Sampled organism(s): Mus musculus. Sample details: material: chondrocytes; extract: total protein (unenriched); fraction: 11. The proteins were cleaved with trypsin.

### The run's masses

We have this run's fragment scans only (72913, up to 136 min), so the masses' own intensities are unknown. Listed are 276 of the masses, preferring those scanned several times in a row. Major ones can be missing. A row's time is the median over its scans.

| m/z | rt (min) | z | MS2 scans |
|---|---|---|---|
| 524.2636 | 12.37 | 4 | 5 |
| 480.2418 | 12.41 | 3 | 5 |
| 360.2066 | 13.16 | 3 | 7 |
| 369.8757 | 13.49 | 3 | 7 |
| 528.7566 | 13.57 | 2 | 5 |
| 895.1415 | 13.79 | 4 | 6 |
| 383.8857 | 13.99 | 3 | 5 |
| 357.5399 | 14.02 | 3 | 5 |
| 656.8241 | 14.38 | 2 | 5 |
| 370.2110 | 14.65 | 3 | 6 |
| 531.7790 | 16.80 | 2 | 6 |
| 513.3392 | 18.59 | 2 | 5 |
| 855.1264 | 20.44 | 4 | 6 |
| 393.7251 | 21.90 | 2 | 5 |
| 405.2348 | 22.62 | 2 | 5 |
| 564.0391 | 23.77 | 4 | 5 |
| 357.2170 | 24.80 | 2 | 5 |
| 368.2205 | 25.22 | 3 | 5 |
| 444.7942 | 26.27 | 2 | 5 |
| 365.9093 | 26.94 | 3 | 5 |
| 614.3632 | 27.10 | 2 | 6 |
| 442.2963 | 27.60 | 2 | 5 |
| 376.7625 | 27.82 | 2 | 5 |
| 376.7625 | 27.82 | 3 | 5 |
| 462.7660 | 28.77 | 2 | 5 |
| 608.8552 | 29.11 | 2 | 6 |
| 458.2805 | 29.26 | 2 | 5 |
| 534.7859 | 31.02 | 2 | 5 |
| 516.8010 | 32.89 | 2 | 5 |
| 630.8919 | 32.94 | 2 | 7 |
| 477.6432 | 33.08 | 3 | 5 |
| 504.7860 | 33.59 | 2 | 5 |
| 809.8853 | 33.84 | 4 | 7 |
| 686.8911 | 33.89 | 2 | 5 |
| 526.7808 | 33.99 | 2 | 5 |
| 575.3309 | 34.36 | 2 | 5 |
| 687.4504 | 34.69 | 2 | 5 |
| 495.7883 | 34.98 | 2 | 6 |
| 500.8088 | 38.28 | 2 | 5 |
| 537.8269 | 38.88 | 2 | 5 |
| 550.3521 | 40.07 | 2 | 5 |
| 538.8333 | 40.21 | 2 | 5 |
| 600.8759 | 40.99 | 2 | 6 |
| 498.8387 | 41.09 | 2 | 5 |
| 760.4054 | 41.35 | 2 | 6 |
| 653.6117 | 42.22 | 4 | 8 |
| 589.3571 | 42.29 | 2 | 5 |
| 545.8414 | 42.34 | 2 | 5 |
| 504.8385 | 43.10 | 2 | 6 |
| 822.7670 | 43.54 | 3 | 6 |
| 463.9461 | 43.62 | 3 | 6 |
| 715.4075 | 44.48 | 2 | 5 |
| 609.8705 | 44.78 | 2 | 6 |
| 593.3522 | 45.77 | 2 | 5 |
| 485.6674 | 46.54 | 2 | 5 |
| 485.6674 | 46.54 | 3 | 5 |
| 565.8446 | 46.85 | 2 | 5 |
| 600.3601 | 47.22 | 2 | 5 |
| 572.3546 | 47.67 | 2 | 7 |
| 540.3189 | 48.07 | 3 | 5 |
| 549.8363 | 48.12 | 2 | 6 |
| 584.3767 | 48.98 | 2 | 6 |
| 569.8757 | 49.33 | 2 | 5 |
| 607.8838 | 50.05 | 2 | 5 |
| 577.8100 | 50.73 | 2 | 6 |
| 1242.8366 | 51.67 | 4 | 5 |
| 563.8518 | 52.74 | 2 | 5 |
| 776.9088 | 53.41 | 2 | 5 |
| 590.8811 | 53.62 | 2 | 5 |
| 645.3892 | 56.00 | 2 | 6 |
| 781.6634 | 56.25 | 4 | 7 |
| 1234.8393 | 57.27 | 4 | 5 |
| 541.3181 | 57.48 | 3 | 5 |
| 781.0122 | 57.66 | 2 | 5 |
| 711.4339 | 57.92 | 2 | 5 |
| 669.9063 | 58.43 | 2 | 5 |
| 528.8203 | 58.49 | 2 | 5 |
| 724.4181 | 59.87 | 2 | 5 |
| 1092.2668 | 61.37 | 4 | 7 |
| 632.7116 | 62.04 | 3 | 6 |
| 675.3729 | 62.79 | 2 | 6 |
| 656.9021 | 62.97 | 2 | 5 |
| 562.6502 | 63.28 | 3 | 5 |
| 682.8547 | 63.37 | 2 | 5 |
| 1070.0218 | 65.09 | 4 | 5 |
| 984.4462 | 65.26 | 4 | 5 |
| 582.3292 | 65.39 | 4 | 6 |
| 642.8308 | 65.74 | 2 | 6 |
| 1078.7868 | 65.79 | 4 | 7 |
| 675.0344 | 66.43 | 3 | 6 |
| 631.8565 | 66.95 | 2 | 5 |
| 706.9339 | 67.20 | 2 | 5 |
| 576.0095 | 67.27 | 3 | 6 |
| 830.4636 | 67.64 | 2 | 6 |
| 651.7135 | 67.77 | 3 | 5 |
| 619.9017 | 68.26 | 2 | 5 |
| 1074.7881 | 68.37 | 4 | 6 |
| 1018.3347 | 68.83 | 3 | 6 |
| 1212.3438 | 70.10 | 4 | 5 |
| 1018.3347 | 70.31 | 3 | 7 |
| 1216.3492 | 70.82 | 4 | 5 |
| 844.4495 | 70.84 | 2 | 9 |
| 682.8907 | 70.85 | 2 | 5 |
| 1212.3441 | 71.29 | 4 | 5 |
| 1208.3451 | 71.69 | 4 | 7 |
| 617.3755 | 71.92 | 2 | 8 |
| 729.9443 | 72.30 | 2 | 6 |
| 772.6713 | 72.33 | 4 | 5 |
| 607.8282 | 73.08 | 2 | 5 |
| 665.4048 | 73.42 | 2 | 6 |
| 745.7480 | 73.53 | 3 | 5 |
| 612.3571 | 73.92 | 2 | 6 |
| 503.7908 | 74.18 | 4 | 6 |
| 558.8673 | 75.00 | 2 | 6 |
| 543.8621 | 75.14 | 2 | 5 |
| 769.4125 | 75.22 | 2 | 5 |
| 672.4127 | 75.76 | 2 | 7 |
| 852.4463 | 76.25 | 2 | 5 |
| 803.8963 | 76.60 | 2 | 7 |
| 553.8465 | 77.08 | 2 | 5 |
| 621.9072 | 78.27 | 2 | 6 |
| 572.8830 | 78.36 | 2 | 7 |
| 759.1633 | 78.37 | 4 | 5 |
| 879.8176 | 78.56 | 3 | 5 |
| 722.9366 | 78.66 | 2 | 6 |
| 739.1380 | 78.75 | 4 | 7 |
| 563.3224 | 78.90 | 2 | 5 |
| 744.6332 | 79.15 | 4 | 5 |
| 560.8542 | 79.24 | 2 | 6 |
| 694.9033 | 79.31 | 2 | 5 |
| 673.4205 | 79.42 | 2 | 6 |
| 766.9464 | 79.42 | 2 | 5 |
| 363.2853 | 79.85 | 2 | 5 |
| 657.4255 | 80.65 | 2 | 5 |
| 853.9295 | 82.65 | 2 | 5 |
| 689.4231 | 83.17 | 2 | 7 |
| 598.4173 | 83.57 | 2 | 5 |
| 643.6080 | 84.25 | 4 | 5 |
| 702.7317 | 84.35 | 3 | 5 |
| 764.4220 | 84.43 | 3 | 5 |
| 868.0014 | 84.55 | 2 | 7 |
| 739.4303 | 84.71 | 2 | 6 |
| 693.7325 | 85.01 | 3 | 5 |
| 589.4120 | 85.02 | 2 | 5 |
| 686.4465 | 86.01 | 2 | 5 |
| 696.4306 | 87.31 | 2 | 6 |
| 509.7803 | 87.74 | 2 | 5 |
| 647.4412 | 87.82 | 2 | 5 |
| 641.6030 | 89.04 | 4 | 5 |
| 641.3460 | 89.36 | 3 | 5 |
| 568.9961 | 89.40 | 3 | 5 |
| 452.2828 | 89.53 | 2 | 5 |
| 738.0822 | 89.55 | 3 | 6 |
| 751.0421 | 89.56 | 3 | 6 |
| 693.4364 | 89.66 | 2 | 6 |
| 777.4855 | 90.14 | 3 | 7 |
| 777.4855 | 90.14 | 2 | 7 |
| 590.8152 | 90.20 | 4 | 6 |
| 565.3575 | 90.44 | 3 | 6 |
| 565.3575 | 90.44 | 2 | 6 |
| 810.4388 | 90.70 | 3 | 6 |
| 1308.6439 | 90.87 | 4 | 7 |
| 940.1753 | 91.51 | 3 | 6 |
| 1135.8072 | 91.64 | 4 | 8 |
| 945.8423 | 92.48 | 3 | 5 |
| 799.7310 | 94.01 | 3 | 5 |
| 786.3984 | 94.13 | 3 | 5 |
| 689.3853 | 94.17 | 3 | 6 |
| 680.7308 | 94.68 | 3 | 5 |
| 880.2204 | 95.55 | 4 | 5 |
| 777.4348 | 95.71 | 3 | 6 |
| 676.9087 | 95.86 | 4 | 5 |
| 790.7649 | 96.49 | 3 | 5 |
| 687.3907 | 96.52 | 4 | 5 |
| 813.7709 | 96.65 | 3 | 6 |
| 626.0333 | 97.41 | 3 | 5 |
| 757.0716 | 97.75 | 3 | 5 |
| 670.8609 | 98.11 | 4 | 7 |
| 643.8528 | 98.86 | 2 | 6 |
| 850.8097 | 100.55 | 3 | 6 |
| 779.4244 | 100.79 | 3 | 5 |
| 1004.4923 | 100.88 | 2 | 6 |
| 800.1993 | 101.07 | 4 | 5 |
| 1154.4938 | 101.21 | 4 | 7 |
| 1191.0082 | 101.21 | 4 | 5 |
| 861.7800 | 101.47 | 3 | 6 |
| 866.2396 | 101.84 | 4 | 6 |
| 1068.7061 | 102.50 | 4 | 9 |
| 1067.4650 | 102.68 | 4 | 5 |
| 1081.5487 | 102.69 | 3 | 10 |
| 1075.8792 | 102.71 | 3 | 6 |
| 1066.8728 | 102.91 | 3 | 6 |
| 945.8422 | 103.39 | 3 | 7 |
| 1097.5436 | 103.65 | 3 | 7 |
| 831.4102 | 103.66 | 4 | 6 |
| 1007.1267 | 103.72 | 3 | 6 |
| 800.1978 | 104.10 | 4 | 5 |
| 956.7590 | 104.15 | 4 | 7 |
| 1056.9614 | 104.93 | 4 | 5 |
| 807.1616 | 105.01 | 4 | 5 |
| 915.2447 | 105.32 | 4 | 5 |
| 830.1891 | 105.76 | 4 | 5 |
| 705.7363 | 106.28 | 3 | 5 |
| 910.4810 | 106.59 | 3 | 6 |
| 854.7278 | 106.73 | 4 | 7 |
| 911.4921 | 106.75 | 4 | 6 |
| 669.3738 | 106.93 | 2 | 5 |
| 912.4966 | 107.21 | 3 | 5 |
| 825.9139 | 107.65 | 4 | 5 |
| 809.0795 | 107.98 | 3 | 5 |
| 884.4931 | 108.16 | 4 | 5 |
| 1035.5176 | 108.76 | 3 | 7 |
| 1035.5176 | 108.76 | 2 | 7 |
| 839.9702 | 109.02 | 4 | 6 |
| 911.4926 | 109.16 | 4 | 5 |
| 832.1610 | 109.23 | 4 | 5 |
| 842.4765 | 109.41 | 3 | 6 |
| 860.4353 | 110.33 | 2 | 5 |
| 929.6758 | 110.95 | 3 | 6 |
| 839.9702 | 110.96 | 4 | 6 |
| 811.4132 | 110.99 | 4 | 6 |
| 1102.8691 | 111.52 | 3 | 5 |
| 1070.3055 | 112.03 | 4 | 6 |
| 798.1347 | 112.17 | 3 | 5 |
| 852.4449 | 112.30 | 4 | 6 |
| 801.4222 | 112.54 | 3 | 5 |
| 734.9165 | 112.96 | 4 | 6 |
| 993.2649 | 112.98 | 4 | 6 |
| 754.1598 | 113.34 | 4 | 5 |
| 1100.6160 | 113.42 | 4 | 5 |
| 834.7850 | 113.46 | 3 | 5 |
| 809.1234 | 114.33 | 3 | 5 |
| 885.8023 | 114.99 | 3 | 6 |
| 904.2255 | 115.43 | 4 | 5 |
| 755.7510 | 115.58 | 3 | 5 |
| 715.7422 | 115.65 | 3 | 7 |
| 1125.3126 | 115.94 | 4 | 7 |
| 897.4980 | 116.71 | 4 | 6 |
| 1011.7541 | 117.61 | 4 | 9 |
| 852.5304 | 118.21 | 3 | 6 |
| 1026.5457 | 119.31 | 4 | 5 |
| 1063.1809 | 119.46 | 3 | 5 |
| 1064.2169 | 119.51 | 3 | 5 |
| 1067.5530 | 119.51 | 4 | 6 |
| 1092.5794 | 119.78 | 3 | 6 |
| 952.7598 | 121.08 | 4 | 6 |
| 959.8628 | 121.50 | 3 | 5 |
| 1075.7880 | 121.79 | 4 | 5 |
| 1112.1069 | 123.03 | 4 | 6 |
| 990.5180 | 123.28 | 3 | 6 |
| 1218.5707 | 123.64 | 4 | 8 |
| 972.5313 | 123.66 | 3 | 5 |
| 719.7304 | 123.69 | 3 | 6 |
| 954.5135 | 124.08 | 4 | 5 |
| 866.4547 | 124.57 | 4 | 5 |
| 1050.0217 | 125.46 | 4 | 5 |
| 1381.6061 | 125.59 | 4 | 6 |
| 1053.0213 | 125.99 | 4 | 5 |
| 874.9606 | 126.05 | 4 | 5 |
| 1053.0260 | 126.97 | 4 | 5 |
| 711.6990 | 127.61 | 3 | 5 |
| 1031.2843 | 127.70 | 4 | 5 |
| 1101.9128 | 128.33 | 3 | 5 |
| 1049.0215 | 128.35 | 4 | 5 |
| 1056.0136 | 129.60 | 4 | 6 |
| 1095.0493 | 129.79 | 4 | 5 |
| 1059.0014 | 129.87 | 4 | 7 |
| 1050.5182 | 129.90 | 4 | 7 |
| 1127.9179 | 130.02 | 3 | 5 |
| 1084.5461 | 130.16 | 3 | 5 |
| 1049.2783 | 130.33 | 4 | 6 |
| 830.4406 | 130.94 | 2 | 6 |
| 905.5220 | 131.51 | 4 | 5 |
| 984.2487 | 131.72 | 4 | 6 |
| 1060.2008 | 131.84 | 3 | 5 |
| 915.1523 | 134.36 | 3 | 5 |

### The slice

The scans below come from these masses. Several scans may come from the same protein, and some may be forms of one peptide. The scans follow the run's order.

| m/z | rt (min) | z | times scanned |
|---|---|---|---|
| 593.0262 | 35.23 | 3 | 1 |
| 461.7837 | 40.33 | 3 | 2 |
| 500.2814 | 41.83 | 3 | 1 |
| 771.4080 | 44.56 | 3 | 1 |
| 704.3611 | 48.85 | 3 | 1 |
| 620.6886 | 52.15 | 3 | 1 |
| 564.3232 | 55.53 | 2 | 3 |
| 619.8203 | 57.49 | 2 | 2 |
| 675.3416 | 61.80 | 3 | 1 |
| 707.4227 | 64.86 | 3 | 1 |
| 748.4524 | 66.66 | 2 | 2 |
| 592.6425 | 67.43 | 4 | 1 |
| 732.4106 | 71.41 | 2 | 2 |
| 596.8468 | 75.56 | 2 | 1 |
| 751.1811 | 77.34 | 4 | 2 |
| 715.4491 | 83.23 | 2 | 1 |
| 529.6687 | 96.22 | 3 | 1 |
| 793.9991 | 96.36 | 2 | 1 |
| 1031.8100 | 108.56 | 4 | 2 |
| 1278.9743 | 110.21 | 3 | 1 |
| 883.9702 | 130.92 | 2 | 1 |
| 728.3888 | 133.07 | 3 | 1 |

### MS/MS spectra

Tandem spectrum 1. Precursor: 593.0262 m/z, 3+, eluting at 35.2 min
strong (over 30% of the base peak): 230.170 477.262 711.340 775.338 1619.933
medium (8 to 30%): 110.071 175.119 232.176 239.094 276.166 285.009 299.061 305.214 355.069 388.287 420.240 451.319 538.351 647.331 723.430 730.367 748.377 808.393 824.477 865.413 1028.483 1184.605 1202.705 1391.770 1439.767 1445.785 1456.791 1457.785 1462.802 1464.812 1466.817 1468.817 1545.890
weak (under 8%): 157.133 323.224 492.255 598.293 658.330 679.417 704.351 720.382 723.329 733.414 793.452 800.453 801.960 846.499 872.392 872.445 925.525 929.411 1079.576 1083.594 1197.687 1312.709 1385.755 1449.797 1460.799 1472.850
Putative peptide: (+304.21)-DK(+304.21)TTGQSK(+304.21)
Match confidence: probable
Other possibilities: none
Protein: Eukaryotic translation initiation factor 3 subunit G (Eif3g, Q9Z1D1)
Annotated peaks: {"y1": 451.319, "y2": 538.351, "y4": 723.430, "y5": 824.477, "y6": 925.525, "y7++": 679.417, "b1": 420.240, "whole tag": 305.214}

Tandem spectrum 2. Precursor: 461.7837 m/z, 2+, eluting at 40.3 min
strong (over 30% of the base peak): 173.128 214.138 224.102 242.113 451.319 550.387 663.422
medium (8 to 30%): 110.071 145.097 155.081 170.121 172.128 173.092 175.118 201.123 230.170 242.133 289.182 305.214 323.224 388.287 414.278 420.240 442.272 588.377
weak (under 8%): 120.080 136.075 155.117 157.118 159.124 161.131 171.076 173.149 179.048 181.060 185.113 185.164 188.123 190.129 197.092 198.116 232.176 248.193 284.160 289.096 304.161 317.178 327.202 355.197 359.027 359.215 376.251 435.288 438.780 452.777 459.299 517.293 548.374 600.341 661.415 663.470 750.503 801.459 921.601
Putative peptide: none found

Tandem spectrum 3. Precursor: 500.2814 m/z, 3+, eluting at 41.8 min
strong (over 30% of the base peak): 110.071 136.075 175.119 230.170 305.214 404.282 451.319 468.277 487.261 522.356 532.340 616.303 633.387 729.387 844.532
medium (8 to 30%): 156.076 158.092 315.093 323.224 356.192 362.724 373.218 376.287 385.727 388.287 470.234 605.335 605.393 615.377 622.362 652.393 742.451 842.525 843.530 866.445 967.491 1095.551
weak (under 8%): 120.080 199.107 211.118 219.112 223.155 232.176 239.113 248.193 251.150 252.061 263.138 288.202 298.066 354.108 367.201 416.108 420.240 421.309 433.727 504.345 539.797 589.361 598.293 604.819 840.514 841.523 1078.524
Putative peptide: (+304.21)-VQTHLENPTR
Match confidence: secure
Other possibilities: none
Protein: Transcription factor E3 (Tfe3, Q64092)
Annotated peaks: {"y1": 175.119, "y3": 373.218, "y4": 487.261, "y5": 616.303, "y6": 729.387, "y7": 866.445, "y7++": 433.727, "y8": 967.491, "y9": 1095.551, "b1": 404.282, "b2": 532.340, "b3": 633.387, "b4++": 385.727, "y1-NH3": 158.092, "y3-NH3": 356.192, "y4-NH3": 470.234, "y5-H2O": 598.293, "y9-NH3": 1078.524, "b3-H2O": 615.377, "a1": 376.287, "a2": 504.345, "a3": 605.393, "internal-PT": 199.107, "internal-TH-CO": 211.118, "internal-HL-CO": 223.155, "internal-TH": 239.113, "internal-HL": 251.150, "H immonium": 110.071, "whole tag": 305.214}

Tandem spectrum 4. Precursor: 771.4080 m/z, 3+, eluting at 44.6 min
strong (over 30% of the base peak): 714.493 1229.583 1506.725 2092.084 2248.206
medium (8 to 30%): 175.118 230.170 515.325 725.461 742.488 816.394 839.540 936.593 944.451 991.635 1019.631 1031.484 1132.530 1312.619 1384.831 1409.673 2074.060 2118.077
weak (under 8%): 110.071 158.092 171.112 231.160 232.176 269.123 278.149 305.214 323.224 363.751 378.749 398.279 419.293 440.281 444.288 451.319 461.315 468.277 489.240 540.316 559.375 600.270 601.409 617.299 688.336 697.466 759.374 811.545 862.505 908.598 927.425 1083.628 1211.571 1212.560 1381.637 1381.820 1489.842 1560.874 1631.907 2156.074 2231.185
Putative peptide: (+304.21)-RAPLPPM(+15.99)PTSQGAAQGQER
Match confidence: secure
Other possibilities: none
Protein: Cordon-bleu protein-like 1 (Cobll1, Q3UMF0)
Annotated peaks: {"y1": 175.118, "y4": 489.240, "y5": 617.299, "y6": 688.336, "y7": 759.374, "y8": 816.394, "y9": 944.451, "y10": 1031.484, "y11": 1132.530, "y12": 1229.583, "b1": 461.315, "b1++": 231.160, "b4": 742.488, "b5": 839.540, "b6": 936.593, "b7": 1083.628, "y1-NH3": 158.092, "y5-NH3": 600.270, "y9-NH3": 927.425, "y12-H2O": 1211.571, "y12-NH3": 1212.560, "y13-CH4SO": 1312.619, "y14-CH4SO": 1409.673, "y15-CH4SO": 1506.725, "b2-NH3": 515.325, "b4-NH3": 725.461, "b7-CH4SO": 1019.631, "b12-CH4SO": 1489.842, "b13-CH4SO": 1560.874, "b14-CH4SO": 1631.907, "a3": 601.409, "a4": 714.493, "a5": 811.545, "a6": 908.598, "whole tag": 305.214}

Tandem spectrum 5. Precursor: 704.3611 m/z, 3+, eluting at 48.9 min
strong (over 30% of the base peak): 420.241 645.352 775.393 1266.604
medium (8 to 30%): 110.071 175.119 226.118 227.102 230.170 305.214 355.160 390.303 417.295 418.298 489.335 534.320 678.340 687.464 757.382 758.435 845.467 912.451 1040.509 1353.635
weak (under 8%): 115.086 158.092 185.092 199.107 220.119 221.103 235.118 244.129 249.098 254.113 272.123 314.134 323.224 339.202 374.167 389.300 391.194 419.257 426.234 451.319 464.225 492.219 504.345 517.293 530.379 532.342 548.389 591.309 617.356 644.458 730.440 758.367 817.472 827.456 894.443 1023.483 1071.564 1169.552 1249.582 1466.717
Putative peptide: (+304.21)-DPQLSPEQHPSSLSER
Match confidence: secure
Other possibilities: none
Protein: Cordon-bleu protein-like 1 (Cobll1, Q3UMF0)
Annotated peaks: {"y1": 175.119, "y3": 391.194, "y5": 591.309, "y6": 678.340, "y7": 775.393, "y8": 912.451, "y9": 1040.509, "y10": 1169.552, "y11": 1266.604, "y12": 1353.635, "y13": 1466.717, "b1": 420.241, "b2": 517.293, "b3": 645.352, "b4": 758.435, "b5": 845.467, "b7": 1071.564, "y1-NH3": 158.092, "y3-NH3": 374.167, "y4-NH3++": 244.129, "y7-H2O": 757.382, "y7-NH3": 758.367, "y8-H2O": 894.443, "y9-NH3": 1023.483, "y11-NH3": 1249.582, "b5-H2O": 827.456, "a3": 617.356, "a4": 730.440, "a5": 817.472, "internal-SP": 185.092, "internal-PE-CO": 199.107, "internal-PQ": 226.118, "internal-PE": 227.102, "internal-HP": 235.118, "internal-PSS-H2O": 254.113, "internal-PSS": 272.123, "internal-SPE": 314.134, "internal-PQL": 339.202, "internal-PEQ": 355.160, "internal-PQLS": 426.234, "internal-PEQH": 492.219, "H immonium": 110.071, "whole tag": 305.214}

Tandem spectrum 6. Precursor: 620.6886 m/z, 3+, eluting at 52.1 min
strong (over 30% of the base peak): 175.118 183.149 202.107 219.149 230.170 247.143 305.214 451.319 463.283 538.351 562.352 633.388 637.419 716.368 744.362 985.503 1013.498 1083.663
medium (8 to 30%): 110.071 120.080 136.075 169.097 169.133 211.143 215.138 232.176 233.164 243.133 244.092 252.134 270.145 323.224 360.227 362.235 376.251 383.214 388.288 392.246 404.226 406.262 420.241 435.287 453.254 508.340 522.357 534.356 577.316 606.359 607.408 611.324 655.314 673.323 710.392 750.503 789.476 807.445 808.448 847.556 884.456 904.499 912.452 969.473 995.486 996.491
Putative peptide: REQTASAPATPLVSK(+304.21)
Match confidence: secure
Other possibilities: none
Protein: Cordon-bleu protein-like 1 (Cobll1, Q3UMF0)
Annotated peaks: {"y1": 451.319, "y2": 538.351, "y3": 637.419, "y4": 750.503, "y5": 847.556, "b6": 673.323, "b7": 744.362, "b9": 912.452, "b10": 1013.498, "b6-H2O": 655.314, "b10-H2O": 995.486, "a7": 716.368, "a9": 884.456, "a10": 985.503, "internal-PAT-H2O": 252.134, "internal-PAT": 270.145, "whole tag": 305.214}

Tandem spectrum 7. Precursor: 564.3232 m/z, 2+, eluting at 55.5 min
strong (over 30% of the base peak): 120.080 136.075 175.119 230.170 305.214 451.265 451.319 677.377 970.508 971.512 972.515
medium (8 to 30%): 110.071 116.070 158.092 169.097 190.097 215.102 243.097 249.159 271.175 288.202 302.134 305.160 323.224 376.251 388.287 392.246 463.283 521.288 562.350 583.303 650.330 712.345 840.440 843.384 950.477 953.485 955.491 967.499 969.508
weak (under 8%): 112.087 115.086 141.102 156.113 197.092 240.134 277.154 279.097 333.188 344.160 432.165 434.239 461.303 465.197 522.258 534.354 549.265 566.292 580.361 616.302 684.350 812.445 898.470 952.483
Putative peptide: (+304.21)-ASVDYIR
Match confidence: secure
Other possibilities: none
Protein: Transcription factor E3 (Tfe3, Q64092) (or a close relative)
Annotated peaks: {"y1": 175.119, "y2": 288.202, "y3": 451.265, "y4": 566.292, "y5++": 333.188, "b1": 376.251, "b2": 463.283, "b3": 562.350, "b4": 677.377, "b5": 840.440, "y1-NH3": 158.092, "y2-NH3": 271.175, "y3-NH3": 434.239, "y4-NH3": 549.265, "a3": 534.354, "a5": 812.445, "internal-SVD": 302.134, "internal-SVDY": 465.197, "R-NH3 immonium": 112.087, "Y immonium": 136.075, "whole tag": 305.214}

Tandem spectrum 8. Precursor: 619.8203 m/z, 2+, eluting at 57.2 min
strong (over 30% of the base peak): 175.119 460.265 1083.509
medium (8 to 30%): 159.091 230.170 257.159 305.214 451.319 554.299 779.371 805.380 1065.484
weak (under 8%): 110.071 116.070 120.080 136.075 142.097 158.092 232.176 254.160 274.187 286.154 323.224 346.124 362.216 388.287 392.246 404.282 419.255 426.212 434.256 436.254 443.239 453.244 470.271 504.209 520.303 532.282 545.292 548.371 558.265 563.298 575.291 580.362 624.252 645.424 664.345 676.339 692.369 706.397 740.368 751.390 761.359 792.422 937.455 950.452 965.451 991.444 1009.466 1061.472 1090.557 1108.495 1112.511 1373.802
Putative peptide: (+304.21)-EETDWVR
Match confidence: secure
Other possibilities: none
Protein: Protein canopy homolog 3 (Cnpy3, Q9DAU1)
Annotated peaks: {"y1": 175.119, "y2": 274.187, "y3": 460.265, "y4": 575.291, "y5": 676.339, "y6": 805.380, "b1": 434.256, "b2": 563.298, "b3": 664.345, "b4": 779.371, "b5": 965.451, "y1-NH3": 158.092, "y2-NH3": 257.159, "y3-NH3": 443.239, "y4-NH3": 558.265, "b2-H2O": 545.292, "b4-H2O": 761.359, "a5": 937.455, "internal-ETD": 346.124, "W immonium": 159.091, "whole tag": 305.214}

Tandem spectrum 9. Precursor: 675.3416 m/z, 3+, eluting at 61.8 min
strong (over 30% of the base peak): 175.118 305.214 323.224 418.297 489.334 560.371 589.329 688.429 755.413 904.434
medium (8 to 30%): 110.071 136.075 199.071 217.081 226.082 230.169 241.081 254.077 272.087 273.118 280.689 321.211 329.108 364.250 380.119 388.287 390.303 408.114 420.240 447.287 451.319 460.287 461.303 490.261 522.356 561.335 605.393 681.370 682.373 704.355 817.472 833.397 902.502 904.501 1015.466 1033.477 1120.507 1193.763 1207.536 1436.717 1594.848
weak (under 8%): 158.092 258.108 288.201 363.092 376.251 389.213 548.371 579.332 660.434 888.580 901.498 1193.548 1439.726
Putative peptide: (+304.21)-LAAQESSEAEDVTVDR
Match confidence: secure
Other possibilities: none
Protein: WASH complex subunit 2 (Washc2, Q6PGL7)
Annotated peaks: {"y1": 175.118, "y3": 389.213, "y4": 490.261, "y5": 589.329, "y6": 704.355, "y7": 833.397, "y8": 904.434, "y9": 1033.477, "y10": 1120.507, "y11": 1207.536, "b1": 418.297, "b2": 489.334, "b3": 560.371, "b4": 688.429, "b5": 817.472, "b6": 904.501, "y1-NH3": 158.092, "y2-NH3": 273.118, "y9-H2O": 1015.466, "a1": 390.303, "a4": 660.434, "internal-ES-H2O": 199.071, "internal-ES": 217.081, "internal-QE": 258.108, "whole tag": 305.214}

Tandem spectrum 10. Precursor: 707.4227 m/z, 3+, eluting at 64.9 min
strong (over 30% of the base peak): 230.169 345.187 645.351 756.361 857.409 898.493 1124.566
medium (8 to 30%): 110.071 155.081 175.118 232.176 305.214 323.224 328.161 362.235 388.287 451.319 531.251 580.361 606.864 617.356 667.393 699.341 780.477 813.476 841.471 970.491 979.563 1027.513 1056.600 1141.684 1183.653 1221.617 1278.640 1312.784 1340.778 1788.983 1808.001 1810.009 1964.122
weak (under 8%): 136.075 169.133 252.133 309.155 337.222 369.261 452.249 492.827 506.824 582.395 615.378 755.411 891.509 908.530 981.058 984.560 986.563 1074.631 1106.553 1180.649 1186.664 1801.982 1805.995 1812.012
Putative peptide: (+304.21)-K(+304.21)FQEAQLSEK(+304.21)
Match confidence: secure
Other possibilities: none
Protein: Nuclear pore complex protein Nup155 (Nup155, Q99P88)
Annotated peaks: {"y1": 451.319, "y2": 580.361, "y3": 667.393, "y4": 780.477, "y5": 908.530, "y6": 979.563, "b1++": 369.261, "b3++": 506.824, "b4": 1141.684, "b5++": 606.864, "b6": 1340.778, "y5-NH3": 891.509, "a6": 1312.784, "whole tag": 305.214}

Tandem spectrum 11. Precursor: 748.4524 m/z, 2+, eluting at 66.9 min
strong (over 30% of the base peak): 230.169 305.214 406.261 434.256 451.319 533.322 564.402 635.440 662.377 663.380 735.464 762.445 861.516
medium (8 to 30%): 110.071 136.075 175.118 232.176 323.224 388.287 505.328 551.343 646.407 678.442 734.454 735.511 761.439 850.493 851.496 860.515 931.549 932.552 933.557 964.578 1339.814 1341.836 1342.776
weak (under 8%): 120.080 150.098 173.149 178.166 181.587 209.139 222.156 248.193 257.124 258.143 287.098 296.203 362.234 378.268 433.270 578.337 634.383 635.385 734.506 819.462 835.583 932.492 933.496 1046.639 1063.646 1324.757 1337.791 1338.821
Putative peptide: (+304.21)-EVIN(+0.98)GNIK(+304.21)
Match confidence: secure
Other possibilities: none
Protein: Eukaryotic translation initiation factor 3 subunit G (Eif3g, Q9Z1D1)
Annotated peaks: {"y1": 451.319, "y2": 564.402, "y3": 678.442, "y4": 735.464, "y5": 850.493, "b1": 434.256, "b2": 533.322, "b3": 646.407, "b4": 761.439, "b6": 932.492, "a1": 406.261, "a2": 505.328, "internal-N(+0.98)GN": 287.098, "whole tag": 305.214}

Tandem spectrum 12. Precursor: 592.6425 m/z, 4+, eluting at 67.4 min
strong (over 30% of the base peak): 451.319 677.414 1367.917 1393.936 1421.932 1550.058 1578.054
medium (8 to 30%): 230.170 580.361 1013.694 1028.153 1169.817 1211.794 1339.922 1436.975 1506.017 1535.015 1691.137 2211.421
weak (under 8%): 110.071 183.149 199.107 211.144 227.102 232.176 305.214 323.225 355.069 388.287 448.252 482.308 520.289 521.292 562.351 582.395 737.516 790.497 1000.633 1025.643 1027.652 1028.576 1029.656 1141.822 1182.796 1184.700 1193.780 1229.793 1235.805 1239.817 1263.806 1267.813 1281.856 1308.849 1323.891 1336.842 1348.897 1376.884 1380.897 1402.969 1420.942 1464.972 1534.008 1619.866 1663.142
Putative peptide: (+304.21)-K(+304.21)K(+304.21)PTPIIPEK(+304.21)
Match confidence: secure
Other possibilities: none
Protein: Cordon-bleu protein-like 1 (Cobll1, Q3UMF0)
Annotated peaks: {"y1": 451.319, "y2": 580.361, "y3": 677.414, "y4": 790.497, "y6": 1000.633, "b1": 737.516, "b2": 1169.817, "b4": 1367.917, "b5": 1464.972, "b6": 1578.054, "b7": 1691.137, "y2-H2O": 562.351, "a2": 1141.822, "a4": 1339.922, "a5": 1436.975, "a6": 1550.058, "a7": 1663.142, "internal-PI-CO": 183.149, "internal-PT": 199.107, "internal-PI": 211.144, "internal-PE": 227.102, "whole tag": 305.214}

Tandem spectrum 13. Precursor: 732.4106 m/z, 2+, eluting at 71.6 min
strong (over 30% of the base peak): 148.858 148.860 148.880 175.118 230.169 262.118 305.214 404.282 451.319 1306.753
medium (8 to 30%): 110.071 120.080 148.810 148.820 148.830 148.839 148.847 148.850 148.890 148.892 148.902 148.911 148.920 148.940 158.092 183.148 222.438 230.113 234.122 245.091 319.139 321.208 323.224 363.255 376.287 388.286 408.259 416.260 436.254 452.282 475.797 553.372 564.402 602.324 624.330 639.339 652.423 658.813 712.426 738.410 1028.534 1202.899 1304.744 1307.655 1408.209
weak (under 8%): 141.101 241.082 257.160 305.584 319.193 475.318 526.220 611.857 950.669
Putative peptide: none found

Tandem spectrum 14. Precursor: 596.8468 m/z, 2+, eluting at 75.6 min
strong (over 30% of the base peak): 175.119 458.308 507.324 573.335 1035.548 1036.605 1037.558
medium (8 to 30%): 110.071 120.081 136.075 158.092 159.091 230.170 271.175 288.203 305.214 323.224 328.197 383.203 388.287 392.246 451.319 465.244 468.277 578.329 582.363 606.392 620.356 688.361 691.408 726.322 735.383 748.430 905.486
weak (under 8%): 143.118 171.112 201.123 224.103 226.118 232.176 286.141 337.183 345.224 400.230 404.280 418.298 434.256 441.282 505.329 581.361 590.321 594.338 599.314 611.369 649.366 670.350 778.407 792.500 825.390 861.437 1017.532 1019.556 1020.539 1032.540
Putative peptide: (+304.21)-SLN(+0.98)DLGLR
Match confidence: secure
Other possibilities: none
Protein: Cordon-bleu protein-like 1 (Cobll1, Q3UMF0)
Annotated peaks: {"y1": 175.119, "y2": 288.203, "y3": 345.224, "y4": 458.308, "y5": 573.335, "y6": 688.361, "b1": 392.246, "b2": 505.329, "b3": 620.356, "b4": 735.383, "b6": 905.486, "y1-NH3": 158.092, "y2-NH3": 271.175, "y3-NH3": 328.197, "y4-NH3": 441.282, "y6-H2O": 670.350, "internal-DLG": 286.141, "whole tag": 305.214}

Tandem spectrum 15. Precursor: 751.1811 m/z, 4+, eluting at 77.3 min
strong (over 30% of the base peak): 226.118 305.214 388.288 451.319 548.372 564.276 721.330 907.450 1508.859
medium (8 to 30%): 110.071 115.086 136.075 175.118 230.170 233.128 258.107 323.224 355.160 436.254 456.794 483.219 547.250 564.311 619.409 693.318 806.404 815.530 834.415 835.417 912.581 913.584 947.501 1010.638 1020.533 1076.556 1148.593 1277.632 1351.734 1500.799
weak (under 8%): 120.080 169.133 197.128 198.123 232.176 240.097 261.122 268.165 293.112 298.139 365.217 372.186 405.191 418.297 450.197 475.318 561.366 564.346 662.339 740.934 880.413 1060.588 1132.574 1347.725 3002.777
Putative peptide: (+304.21)-ADDDIIQK(+304.21)PAETSPPPVAPK(+304.21)
Match confidence: probable
Other possibilities: none
Protein: Cordon-bleu protein-like 1 (Cobll1, Q3UMF0)
Annotated peaks: {"y1": 451.319, "y2": 548.372, "y3": 619.409, "y5": 815.530, "y6": 912.581, "y6++": 456.794, "b4": 721.330, "b5": 834.415, "b6": 947.501, "internal-PVA": 268.165, "internal-PAE": 298.139, "internal-PPVA": 365.217, "whole tag": 305.214}

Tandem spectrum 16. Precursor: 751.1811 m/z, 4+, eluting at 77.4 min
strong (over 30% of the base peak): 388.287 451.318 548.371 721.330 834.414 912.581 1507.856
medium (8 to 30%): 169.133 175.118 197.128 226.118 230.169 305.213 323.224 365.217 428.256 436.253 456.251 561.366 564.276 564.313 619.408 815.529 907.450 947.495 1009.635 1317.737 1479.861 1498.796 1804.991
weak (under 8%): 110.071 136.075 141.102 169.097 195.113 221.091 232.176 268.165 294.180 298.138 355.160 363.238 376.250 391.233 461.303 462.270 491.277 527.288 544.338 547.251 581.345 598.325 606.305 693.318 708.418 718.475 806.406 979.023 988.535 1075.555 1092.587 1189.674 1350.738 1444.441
Same precursor as scan 15 and at about the same time. Shared peaks include scan 15's b4, b5, b6, y1, y2, y3, y5 and y6.
Putative peptide: (+304.21)-ADDDIIQK(+304.21)PAETSPPPVAPK(+304.21)
Match confidence: secure
Other possibilities: none
Protein: Cordon-bleu protein-like 1 (Cobll1, Q3UMF0)
Annotated peaks: {"y1": 451.318, "y2": 548.371, "y3": 619.408, "y4": 718.475, "y5": 815.529, "y6": 912.581, "y7": 1009.635, "b1": 376.250, "b2": 491.277, "b3": 606.305, "b4": 721.330, "b5": 834.414, "b6": 947.495, "b7": 1075.555, "b8": 1507.856, "b11": 1804.991, "a8": 1479.861, "internal-PA-CO": 141.102, "internal-PA": 169.097, "internal-PV-CO": 169.133, "internal-PP": 195.113, "internal-PV": 197.128, "internal-PVA": 268.165, "internal-PPV": 294.180, "internal-PAE": 298.138, "internal-PPVA": 365.217, "internal-PPPV": 391.233, "internal-PPPVA": 462.270, "internal-QK(+304.21)": 561.366, "whole tag": 305.213}

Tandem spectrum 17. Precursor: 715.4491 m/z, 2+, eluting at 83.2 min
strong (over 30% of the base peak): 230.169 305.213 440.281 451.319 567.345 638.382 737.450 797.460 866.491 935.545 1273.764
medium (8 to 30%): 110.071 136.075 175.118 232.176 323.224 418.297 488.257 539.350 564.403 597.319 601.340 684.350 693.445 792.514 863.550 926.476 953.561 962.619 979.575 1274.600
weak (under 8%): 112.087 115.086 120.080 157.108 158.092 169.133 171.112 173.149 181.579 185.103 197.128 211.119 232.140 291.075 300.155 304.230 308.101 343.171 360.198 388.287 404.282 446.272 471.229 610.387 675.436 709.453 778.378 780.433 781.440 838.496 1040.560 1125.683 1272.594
Putative peptide: (+304.21)-YVAVELK(+304.21)
Match confidence: secure
Other possibilities: none
Protein: Protein canopy homolog 3 (Cnpy3, Q9DAU1)
Annotated peaks: {"y1": 451.319, "y2": 564.403, "y3": 693.445, "y4": 792.514, "y5": 863.550, "y6": 962.619, "b2": 567.345, "b3": 638.382, "b4": 737.450, "b5": 866.491, "b6": 979.575, "y3-H2O": 675.436, "a1": 440.281, "a2": 539.350, "a3": 610.387, "a4": 709.453, "a5": 838.496, "internal-AVE": 300.155, "Y immonium": 136.075, "whole tag": 305.213}

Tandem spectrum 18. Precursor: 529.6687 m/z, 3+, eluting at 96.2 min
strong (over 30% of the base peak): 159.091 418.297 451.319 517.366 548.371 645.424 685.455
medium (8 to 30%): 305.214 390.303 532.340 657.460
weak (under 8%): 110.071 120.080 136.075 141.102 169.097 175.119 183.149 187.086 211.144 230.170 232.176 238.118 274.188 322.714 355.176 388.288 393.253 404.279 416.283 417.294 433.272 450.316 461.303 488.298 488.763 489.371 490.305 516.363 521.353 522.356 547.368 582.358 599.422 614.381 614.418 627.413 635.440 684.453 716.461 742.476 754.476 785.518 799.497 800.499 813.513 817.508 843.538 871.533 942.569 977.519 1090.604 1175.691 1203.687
Putative peptide: (+304.21)-IVPAWAPPK(+304.21)
Match confidence: secure
Other possibilities: none
Protein: Large ribosomal subunit protein mL45 (Mrpl45, Q9D0Q7)
Annotated peaks: {"y1": 451.319, "y2": 548.371, "y3": 645.424, "y4": 716.461, "b1": 418.297, "b2": 517.366, "b3": 614.418, "b4": 685.455, "b5": 871.533, "b6": 942.569, "y3-H2O": 627.413, "a1": 390.303, "a2": 489.371, "a4": 657.460, "a5": 843.538, "internal-PA-CO": 141.102, "internal-PA": 169.097, "internal-PAW": 355.176, "W immonium": 159.091, "whole tag": 305.214}

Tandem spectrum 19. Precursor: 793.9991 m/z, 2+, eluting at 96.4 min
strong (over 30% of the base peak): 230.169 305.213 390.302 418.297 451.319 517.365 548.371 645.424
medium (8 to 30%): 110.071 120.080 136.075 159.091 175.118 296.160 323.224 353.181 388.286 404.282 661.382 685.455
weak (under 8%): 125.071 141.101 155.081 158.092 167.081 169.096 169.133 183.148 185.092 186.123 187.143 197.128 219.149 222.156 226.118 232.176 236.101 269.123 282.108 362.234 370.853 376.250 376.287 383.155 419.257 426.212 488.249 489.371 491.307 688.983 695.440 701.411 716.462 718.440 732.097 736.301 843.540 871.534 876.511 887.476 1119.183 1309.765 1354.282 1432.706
The same neutral mass as scan 18, in a different charge state and at about the same time. Shared peaks include that scan's b1, b2, b4, b5, y1, y2, y3 and y4.
Putative peptide: (+304.21)-IVPAWAPPK(+304.21)
Match confidence: secure
Other possibilities: none
Protein: Large ribosomal subunit protein mL45 (Mrpl45, Q9D0Q7)
Annotated peaks: {"y1": 451.319, "y2": 548.371, "y3": 645.424, "y4": 716.462, "b1": 418.297, "b2": 517.365, "b4": 685.455, "b5": 871.534, "a1": 390.302, "a2": 489.371, "a5": 843.540, "internal-PA-CO": 141.101, "internal-PA": 169.096, "internal-VP-CO": 169.133, "internal-VP": 197.128, "internal-PAWA": 426.212, "W immonium": 159.091, "whole tag": 305.213}

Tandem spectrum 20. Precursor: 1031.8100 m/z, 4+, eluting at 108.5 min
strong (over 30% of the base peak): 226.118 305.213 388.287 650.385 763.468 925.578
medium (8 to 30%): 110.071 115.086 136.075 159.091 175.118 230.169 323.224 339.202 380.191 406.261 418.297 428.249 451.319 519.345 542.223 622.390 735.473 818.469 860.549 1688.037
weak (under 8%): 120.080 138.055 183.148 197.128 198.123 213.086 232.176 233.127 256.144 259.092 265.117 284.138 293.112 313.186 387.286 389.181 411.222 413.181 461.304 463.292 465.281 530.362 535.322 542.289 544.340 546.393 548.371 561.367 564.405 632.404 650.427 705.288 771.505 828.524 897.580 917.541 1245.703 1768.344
Putative peptide: (+304.21)-TLMIPGPQLK(+304.21)PWEEYEETQGEAQK(+304.21)PQLA
Match confidence: probable
Other possibilities: none
Protein: Large ribosomal subunit protein mL45 (Mrpl45, Q9D0Q7)
Annotated peaks: {"y4": 428.249, "y5": 860.549, "y9": 1245.703, "b1": 406.261, "b2": 519.345, "b3": 650.385, "b4": 763.468, "b6": 917.541, "b10": 1688.037, "y3-H2O": 313.186, "y4-NH3": 411.222, "a3": 622.390, "a4": 735.473, "internal-PQL": 339.202, "internal-PGPQ": 380.191, "internal-PWE": 413.181, "internal-PWEE": 542.223, "internal-AQK(+304.21)": 632.404, "internal-PWEEY": 705.288, "internal-PQLK(+304.21)": 771.505, "internal-PGPQLK(+304.21)": 925.578, "Y immonium": 136.075, "W immonium": 159.091, "whole tag": 305.213}

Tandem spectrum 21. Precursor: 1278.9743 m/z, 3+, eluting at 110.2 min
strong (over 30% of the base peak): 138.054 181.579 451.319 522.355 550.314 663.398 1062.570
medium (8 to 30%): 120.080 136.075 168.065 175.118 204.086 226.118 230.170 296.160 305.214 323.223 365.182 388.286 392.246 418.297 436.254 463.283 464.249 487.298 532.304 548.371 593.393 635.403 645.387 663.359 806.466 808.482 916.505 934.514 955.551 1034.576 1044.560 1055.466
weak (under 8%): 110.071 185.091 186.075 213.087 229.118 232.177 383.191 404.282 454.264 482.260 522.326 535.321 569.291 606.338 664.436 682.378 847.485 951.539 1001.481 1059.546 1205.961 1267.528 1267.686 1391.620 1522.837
Putative peptide: (+304.21)-SASLPSSQPPTSVSLFGDEDEEDSLFGSAAAK(+304.21)
Match confidence: probable
Other possibilities: none
Protein: WASH complex subunit 2 (Washc2, Q6PGL7)
Annotated peaks: {"y1": 451.319, "y2": 522.355, "y3": 593.393, "y4": 664.436, "y6": 808.482, "y7": 955.551, "b1": 392.246, "b2": 463.283, "b3": 550.314, "b4": 663.398, "b6": 847.485, "b7": 934.514, "b8": 1062.570, "b3-H2O": 532.304, "b4-H2O": 645.387, "b7-H2O": 916.505, "b8-H2O": 1044.560, "a4": 635.403, "a8": 1034.576, "internal-PS": 185.091, "internal-QP": 226.118, "internal-PPT": 296.160, "internal-PPTS": 383.191, "internal-PPTSV": 482.260, "internal-PPTSVS": 569.291, "F immonium": 120.080, "whole tag": 305.214}

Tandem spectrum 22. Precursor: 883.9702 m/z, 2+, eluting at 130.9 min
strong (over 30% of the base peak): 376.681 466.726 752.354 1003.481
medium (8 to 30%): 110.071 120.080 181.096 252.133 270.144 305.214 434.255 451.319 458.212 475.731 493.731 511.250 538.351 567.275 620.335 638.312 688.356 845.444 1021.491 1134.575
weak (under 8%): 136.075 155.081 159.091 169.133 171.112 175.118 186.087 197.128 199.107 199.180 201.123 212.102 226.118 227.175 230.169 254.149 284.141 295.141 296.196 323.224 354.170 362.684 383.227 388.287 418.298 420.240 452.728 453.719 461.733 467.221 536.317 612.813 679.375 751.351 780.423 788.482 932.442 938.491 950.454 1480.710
Putative peptide: (+304.21)-DM(+15.99)ANPTALLLSAVM
Match confidence: secure
Other possibilities: none
Protein: Isocitrate dehydrogenase [NAD] subunit alpha, mitochondrial (Idh3a, Q9D6R2)
Annotated peaks: {"b1": 420.240, "b2": 567.275, "b3": 638.312, "b4": 752.354, "b6": 950.454, "b7": 1021.491, "b8": 1134.575, "b4-CH4SO": 688.356, "b6-H2O": 932.442, "b7-H2O": 1003.481, "internal-PTA-H2O": 252.133, "internal-PTA": 270.144, "internal-PTAL": 383.227, "whole tag": 305.214}

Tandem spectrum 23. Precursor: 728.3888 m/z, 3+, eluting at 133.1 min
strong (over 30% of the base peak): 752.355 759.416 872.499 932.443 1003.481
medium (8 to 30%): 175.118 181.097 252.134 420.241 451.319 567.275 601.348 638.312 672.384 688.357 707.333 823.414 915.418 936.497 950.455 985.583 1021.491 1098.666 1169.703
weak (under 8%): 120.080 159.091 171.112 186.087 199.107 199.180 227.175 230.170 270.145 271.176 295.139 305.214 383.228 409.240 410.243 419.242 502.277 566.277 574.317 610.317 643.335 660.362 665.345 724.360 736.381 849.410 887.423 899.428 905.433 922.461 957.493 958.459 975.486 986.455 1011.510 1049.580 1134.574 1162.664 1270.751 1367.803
Against scan 22, the neutral mass is about 416.22 Da heavier. Recurring here: that scan's b1, b2, b3, b4, b6, b7 and b8.
Putative peptide: (+304.21)-DM(+15.99)ANPTALLLSAVM(+15.99)MLR
Match confidence: probable
Other possibilities: (+304.21)-DM(+15.99)ANPTALLLSAVMM(+15.99)LR - outside chance
The peaks do not settle the modification site.
Protein: Isocitrate dehydrogenase [NAD] subunit alpha, mitochondrial (Idh3a, Q9D6R2)
Annotated peaks, taking the likeliest candidate: {"y1": 175.118, "y3": 419.242, "y4": 566.277, "y5": 665.345, "y6": 736.381, "y7": 823.414, "y8": 936.497, "y9": 1049.580, "y10": 1162.664, "b1": 420.241, "b2": 567.275, "b3": 638.312, "b4": 752.355, "b5": 849.410, "b6": 950.455, "b7": 1021.491, "b8": 1134.574, "y2-NH3": 271.176, "y4-CH4SO": 502.277, "y5-CH4SO": 601.348, "y6-CH4SO": 672.384, "y7-CH4SO": 759.416, "y8-CH4SO": 872.499, "y9-CH4SO": 985.583, "y10-CH4SO": 1098.666, "y11-CH4SO": 1169.703, "y12-CH4SO": 1270.751, "y13-CH4SO": 1367.803, "b3-CH4SO": 574.317, "b4-CH4SO": 688.357, "b6-H2O": 932.443, "b7-CH4SO": 957.493, "b7-H2O": 1003.481, "a3": 610.317, "a4": 724.360, "a6": 922.461, "internal-AV": 171.112, "internal-PT-H2O": 181.097, "internal-AN": 186.087, "internal-PT": 199.107, "internal-LL-CO": 199.180, "internal-LL": 227.175, "internal-PTA-H2O": 252.134, "internal-PTA": 270.145, "internal-PTAL": 383.228, "whole tag": 305.214}

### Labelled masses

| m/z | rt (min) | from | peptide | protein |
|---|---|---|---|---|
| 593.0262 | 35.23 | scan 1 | (+304.21)-DK(+304.21)TTGQSK(+304.21) | Eif3g |
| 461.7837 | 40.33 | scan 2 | not assigned | - |
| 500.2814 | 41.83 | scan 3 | (+304.21)-VQTHLENPTR | Tfe3 |
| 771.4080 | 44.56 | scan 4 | (+304.21)-RAPLPPM(+15.99)PTSQGAAQGQER | Cobll1 |
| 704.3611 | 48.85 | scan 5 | (+304.21)-DPQLSPEQHPSSLSER | Cobll1 |
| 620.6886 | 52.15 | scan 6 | REQTASAPATPLVSK(+304.21) | Cobll1 |
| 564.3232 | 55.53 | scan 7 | (+304.21)-ASVDYIR | Tfe3 (or a close relative) |
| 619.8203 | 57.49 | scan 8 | (+304.21)-EETDWVR | Cnpy3 |
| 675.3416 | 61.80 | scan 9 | (+304.21)-LAAQESSEAEDVTVDR | Washc2 |
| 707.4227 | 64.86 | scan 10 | (+304.21)-K(+304.21)FQEAQLSEK(+304.21) | Nup155 |
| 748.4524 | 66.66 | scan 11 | (+304.21)-EVIN(+0.98)GNIK(+304.21) | Eif3g |
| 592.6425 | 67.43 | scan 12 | (+304.21)-K(+304.21)K(+304.21)PTPIIPEK(+304.21) | Cobll1 |
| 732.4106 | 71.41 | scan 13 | not assigned | - |
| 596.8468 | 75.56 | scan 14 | (+304.21)-SLN(+0.98)DLGLR | Cobll1 |
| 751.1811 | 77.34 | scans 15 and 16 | (+304.21)-ADDDIIQK(+304.21)PAETSPPPVAPK(+304.21) | Cobll1 |
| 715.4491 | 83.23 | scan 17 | (+304.21)-YVAVELK(+304.21) | Cnpy3 |
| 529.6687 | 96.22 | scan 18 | (+304.21)-IVPAWAPPK(+304.21) | Mrpl45 |
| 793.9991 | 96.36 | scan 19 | (+304.21)-IVPAWAPPK(+304.21) | Mrpl45 |
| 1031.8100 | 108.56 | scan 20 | (+304.21)-TLMIPGPQLK(+304.21)PWEEYEETQGEAQK(+304.21)PQLA | Mrpl45 |
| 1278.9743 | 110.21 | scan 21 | (+304.21)-SASLPSSQPPTSVSLFGDEDEEDSLFGSAAAK(+304.21) | Washc2 |
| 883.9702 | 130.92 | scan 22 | (+304.21)-DM(+15.99)ANPTALLLSAVM | Idh3a |
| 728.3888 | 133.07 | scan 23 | (+304.21)-DM(+15.99)ANPTALLLSAVM(+15.99)MLR (site uncertain) | Idh3a |

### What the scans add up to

- Scans 1 and 11: 2 peptides of Eukaryotic translation initiation factor 3 subunit G (Eif3g, Q9Z1D1). These scans cover residues 58-65 and 273-280 of its 320 residues.
- Scans 3 and 7: 2 peptides of Transcription factor E3 (Tfe3, Q64092). These scans cover residues 178-187 and 390-396 of its 572 residues. 1 of the peptides could also come from a close relative.
- Scans 4, 5, 6, 12, 14, 15 and 16: 6 peptides of Cordon-bleu protein-like 1 (Cobll1, Q3UMF0). These scans cover residues 180-189, 248-255, 295-309, 338-356, 989-1004 and 1016-1035 of its 1273 residues.
- Scans 8 and 17: 2 peptides of Protein canopy homolog 3 (Cnpy3, Q9DAU1). These scans cover residues 38-44 and 54-60 of its 276 residues.
- Scans 9 and 21: 2 peptides of WASH complex subunit 2 (Washc2, Q6PGL7). These scans cover residues 552-583 and 1043-1058 of its 1334 residues.
- Scans 18, 19 and 20: 2 peptides of Large ribosomal subunit protein mL45 (Mrpl45, Q9D0Q7). These scans cover residues 265-273 and 279-306 of its 306 residues.
- Scans 22 and 23: 2 peptides of Isocitrate dehydrogenase [NAD] subunit alpha, mitochondrial (Idh3a, Q9D6R2). These scans cover residues 300-316 of its 366 residues.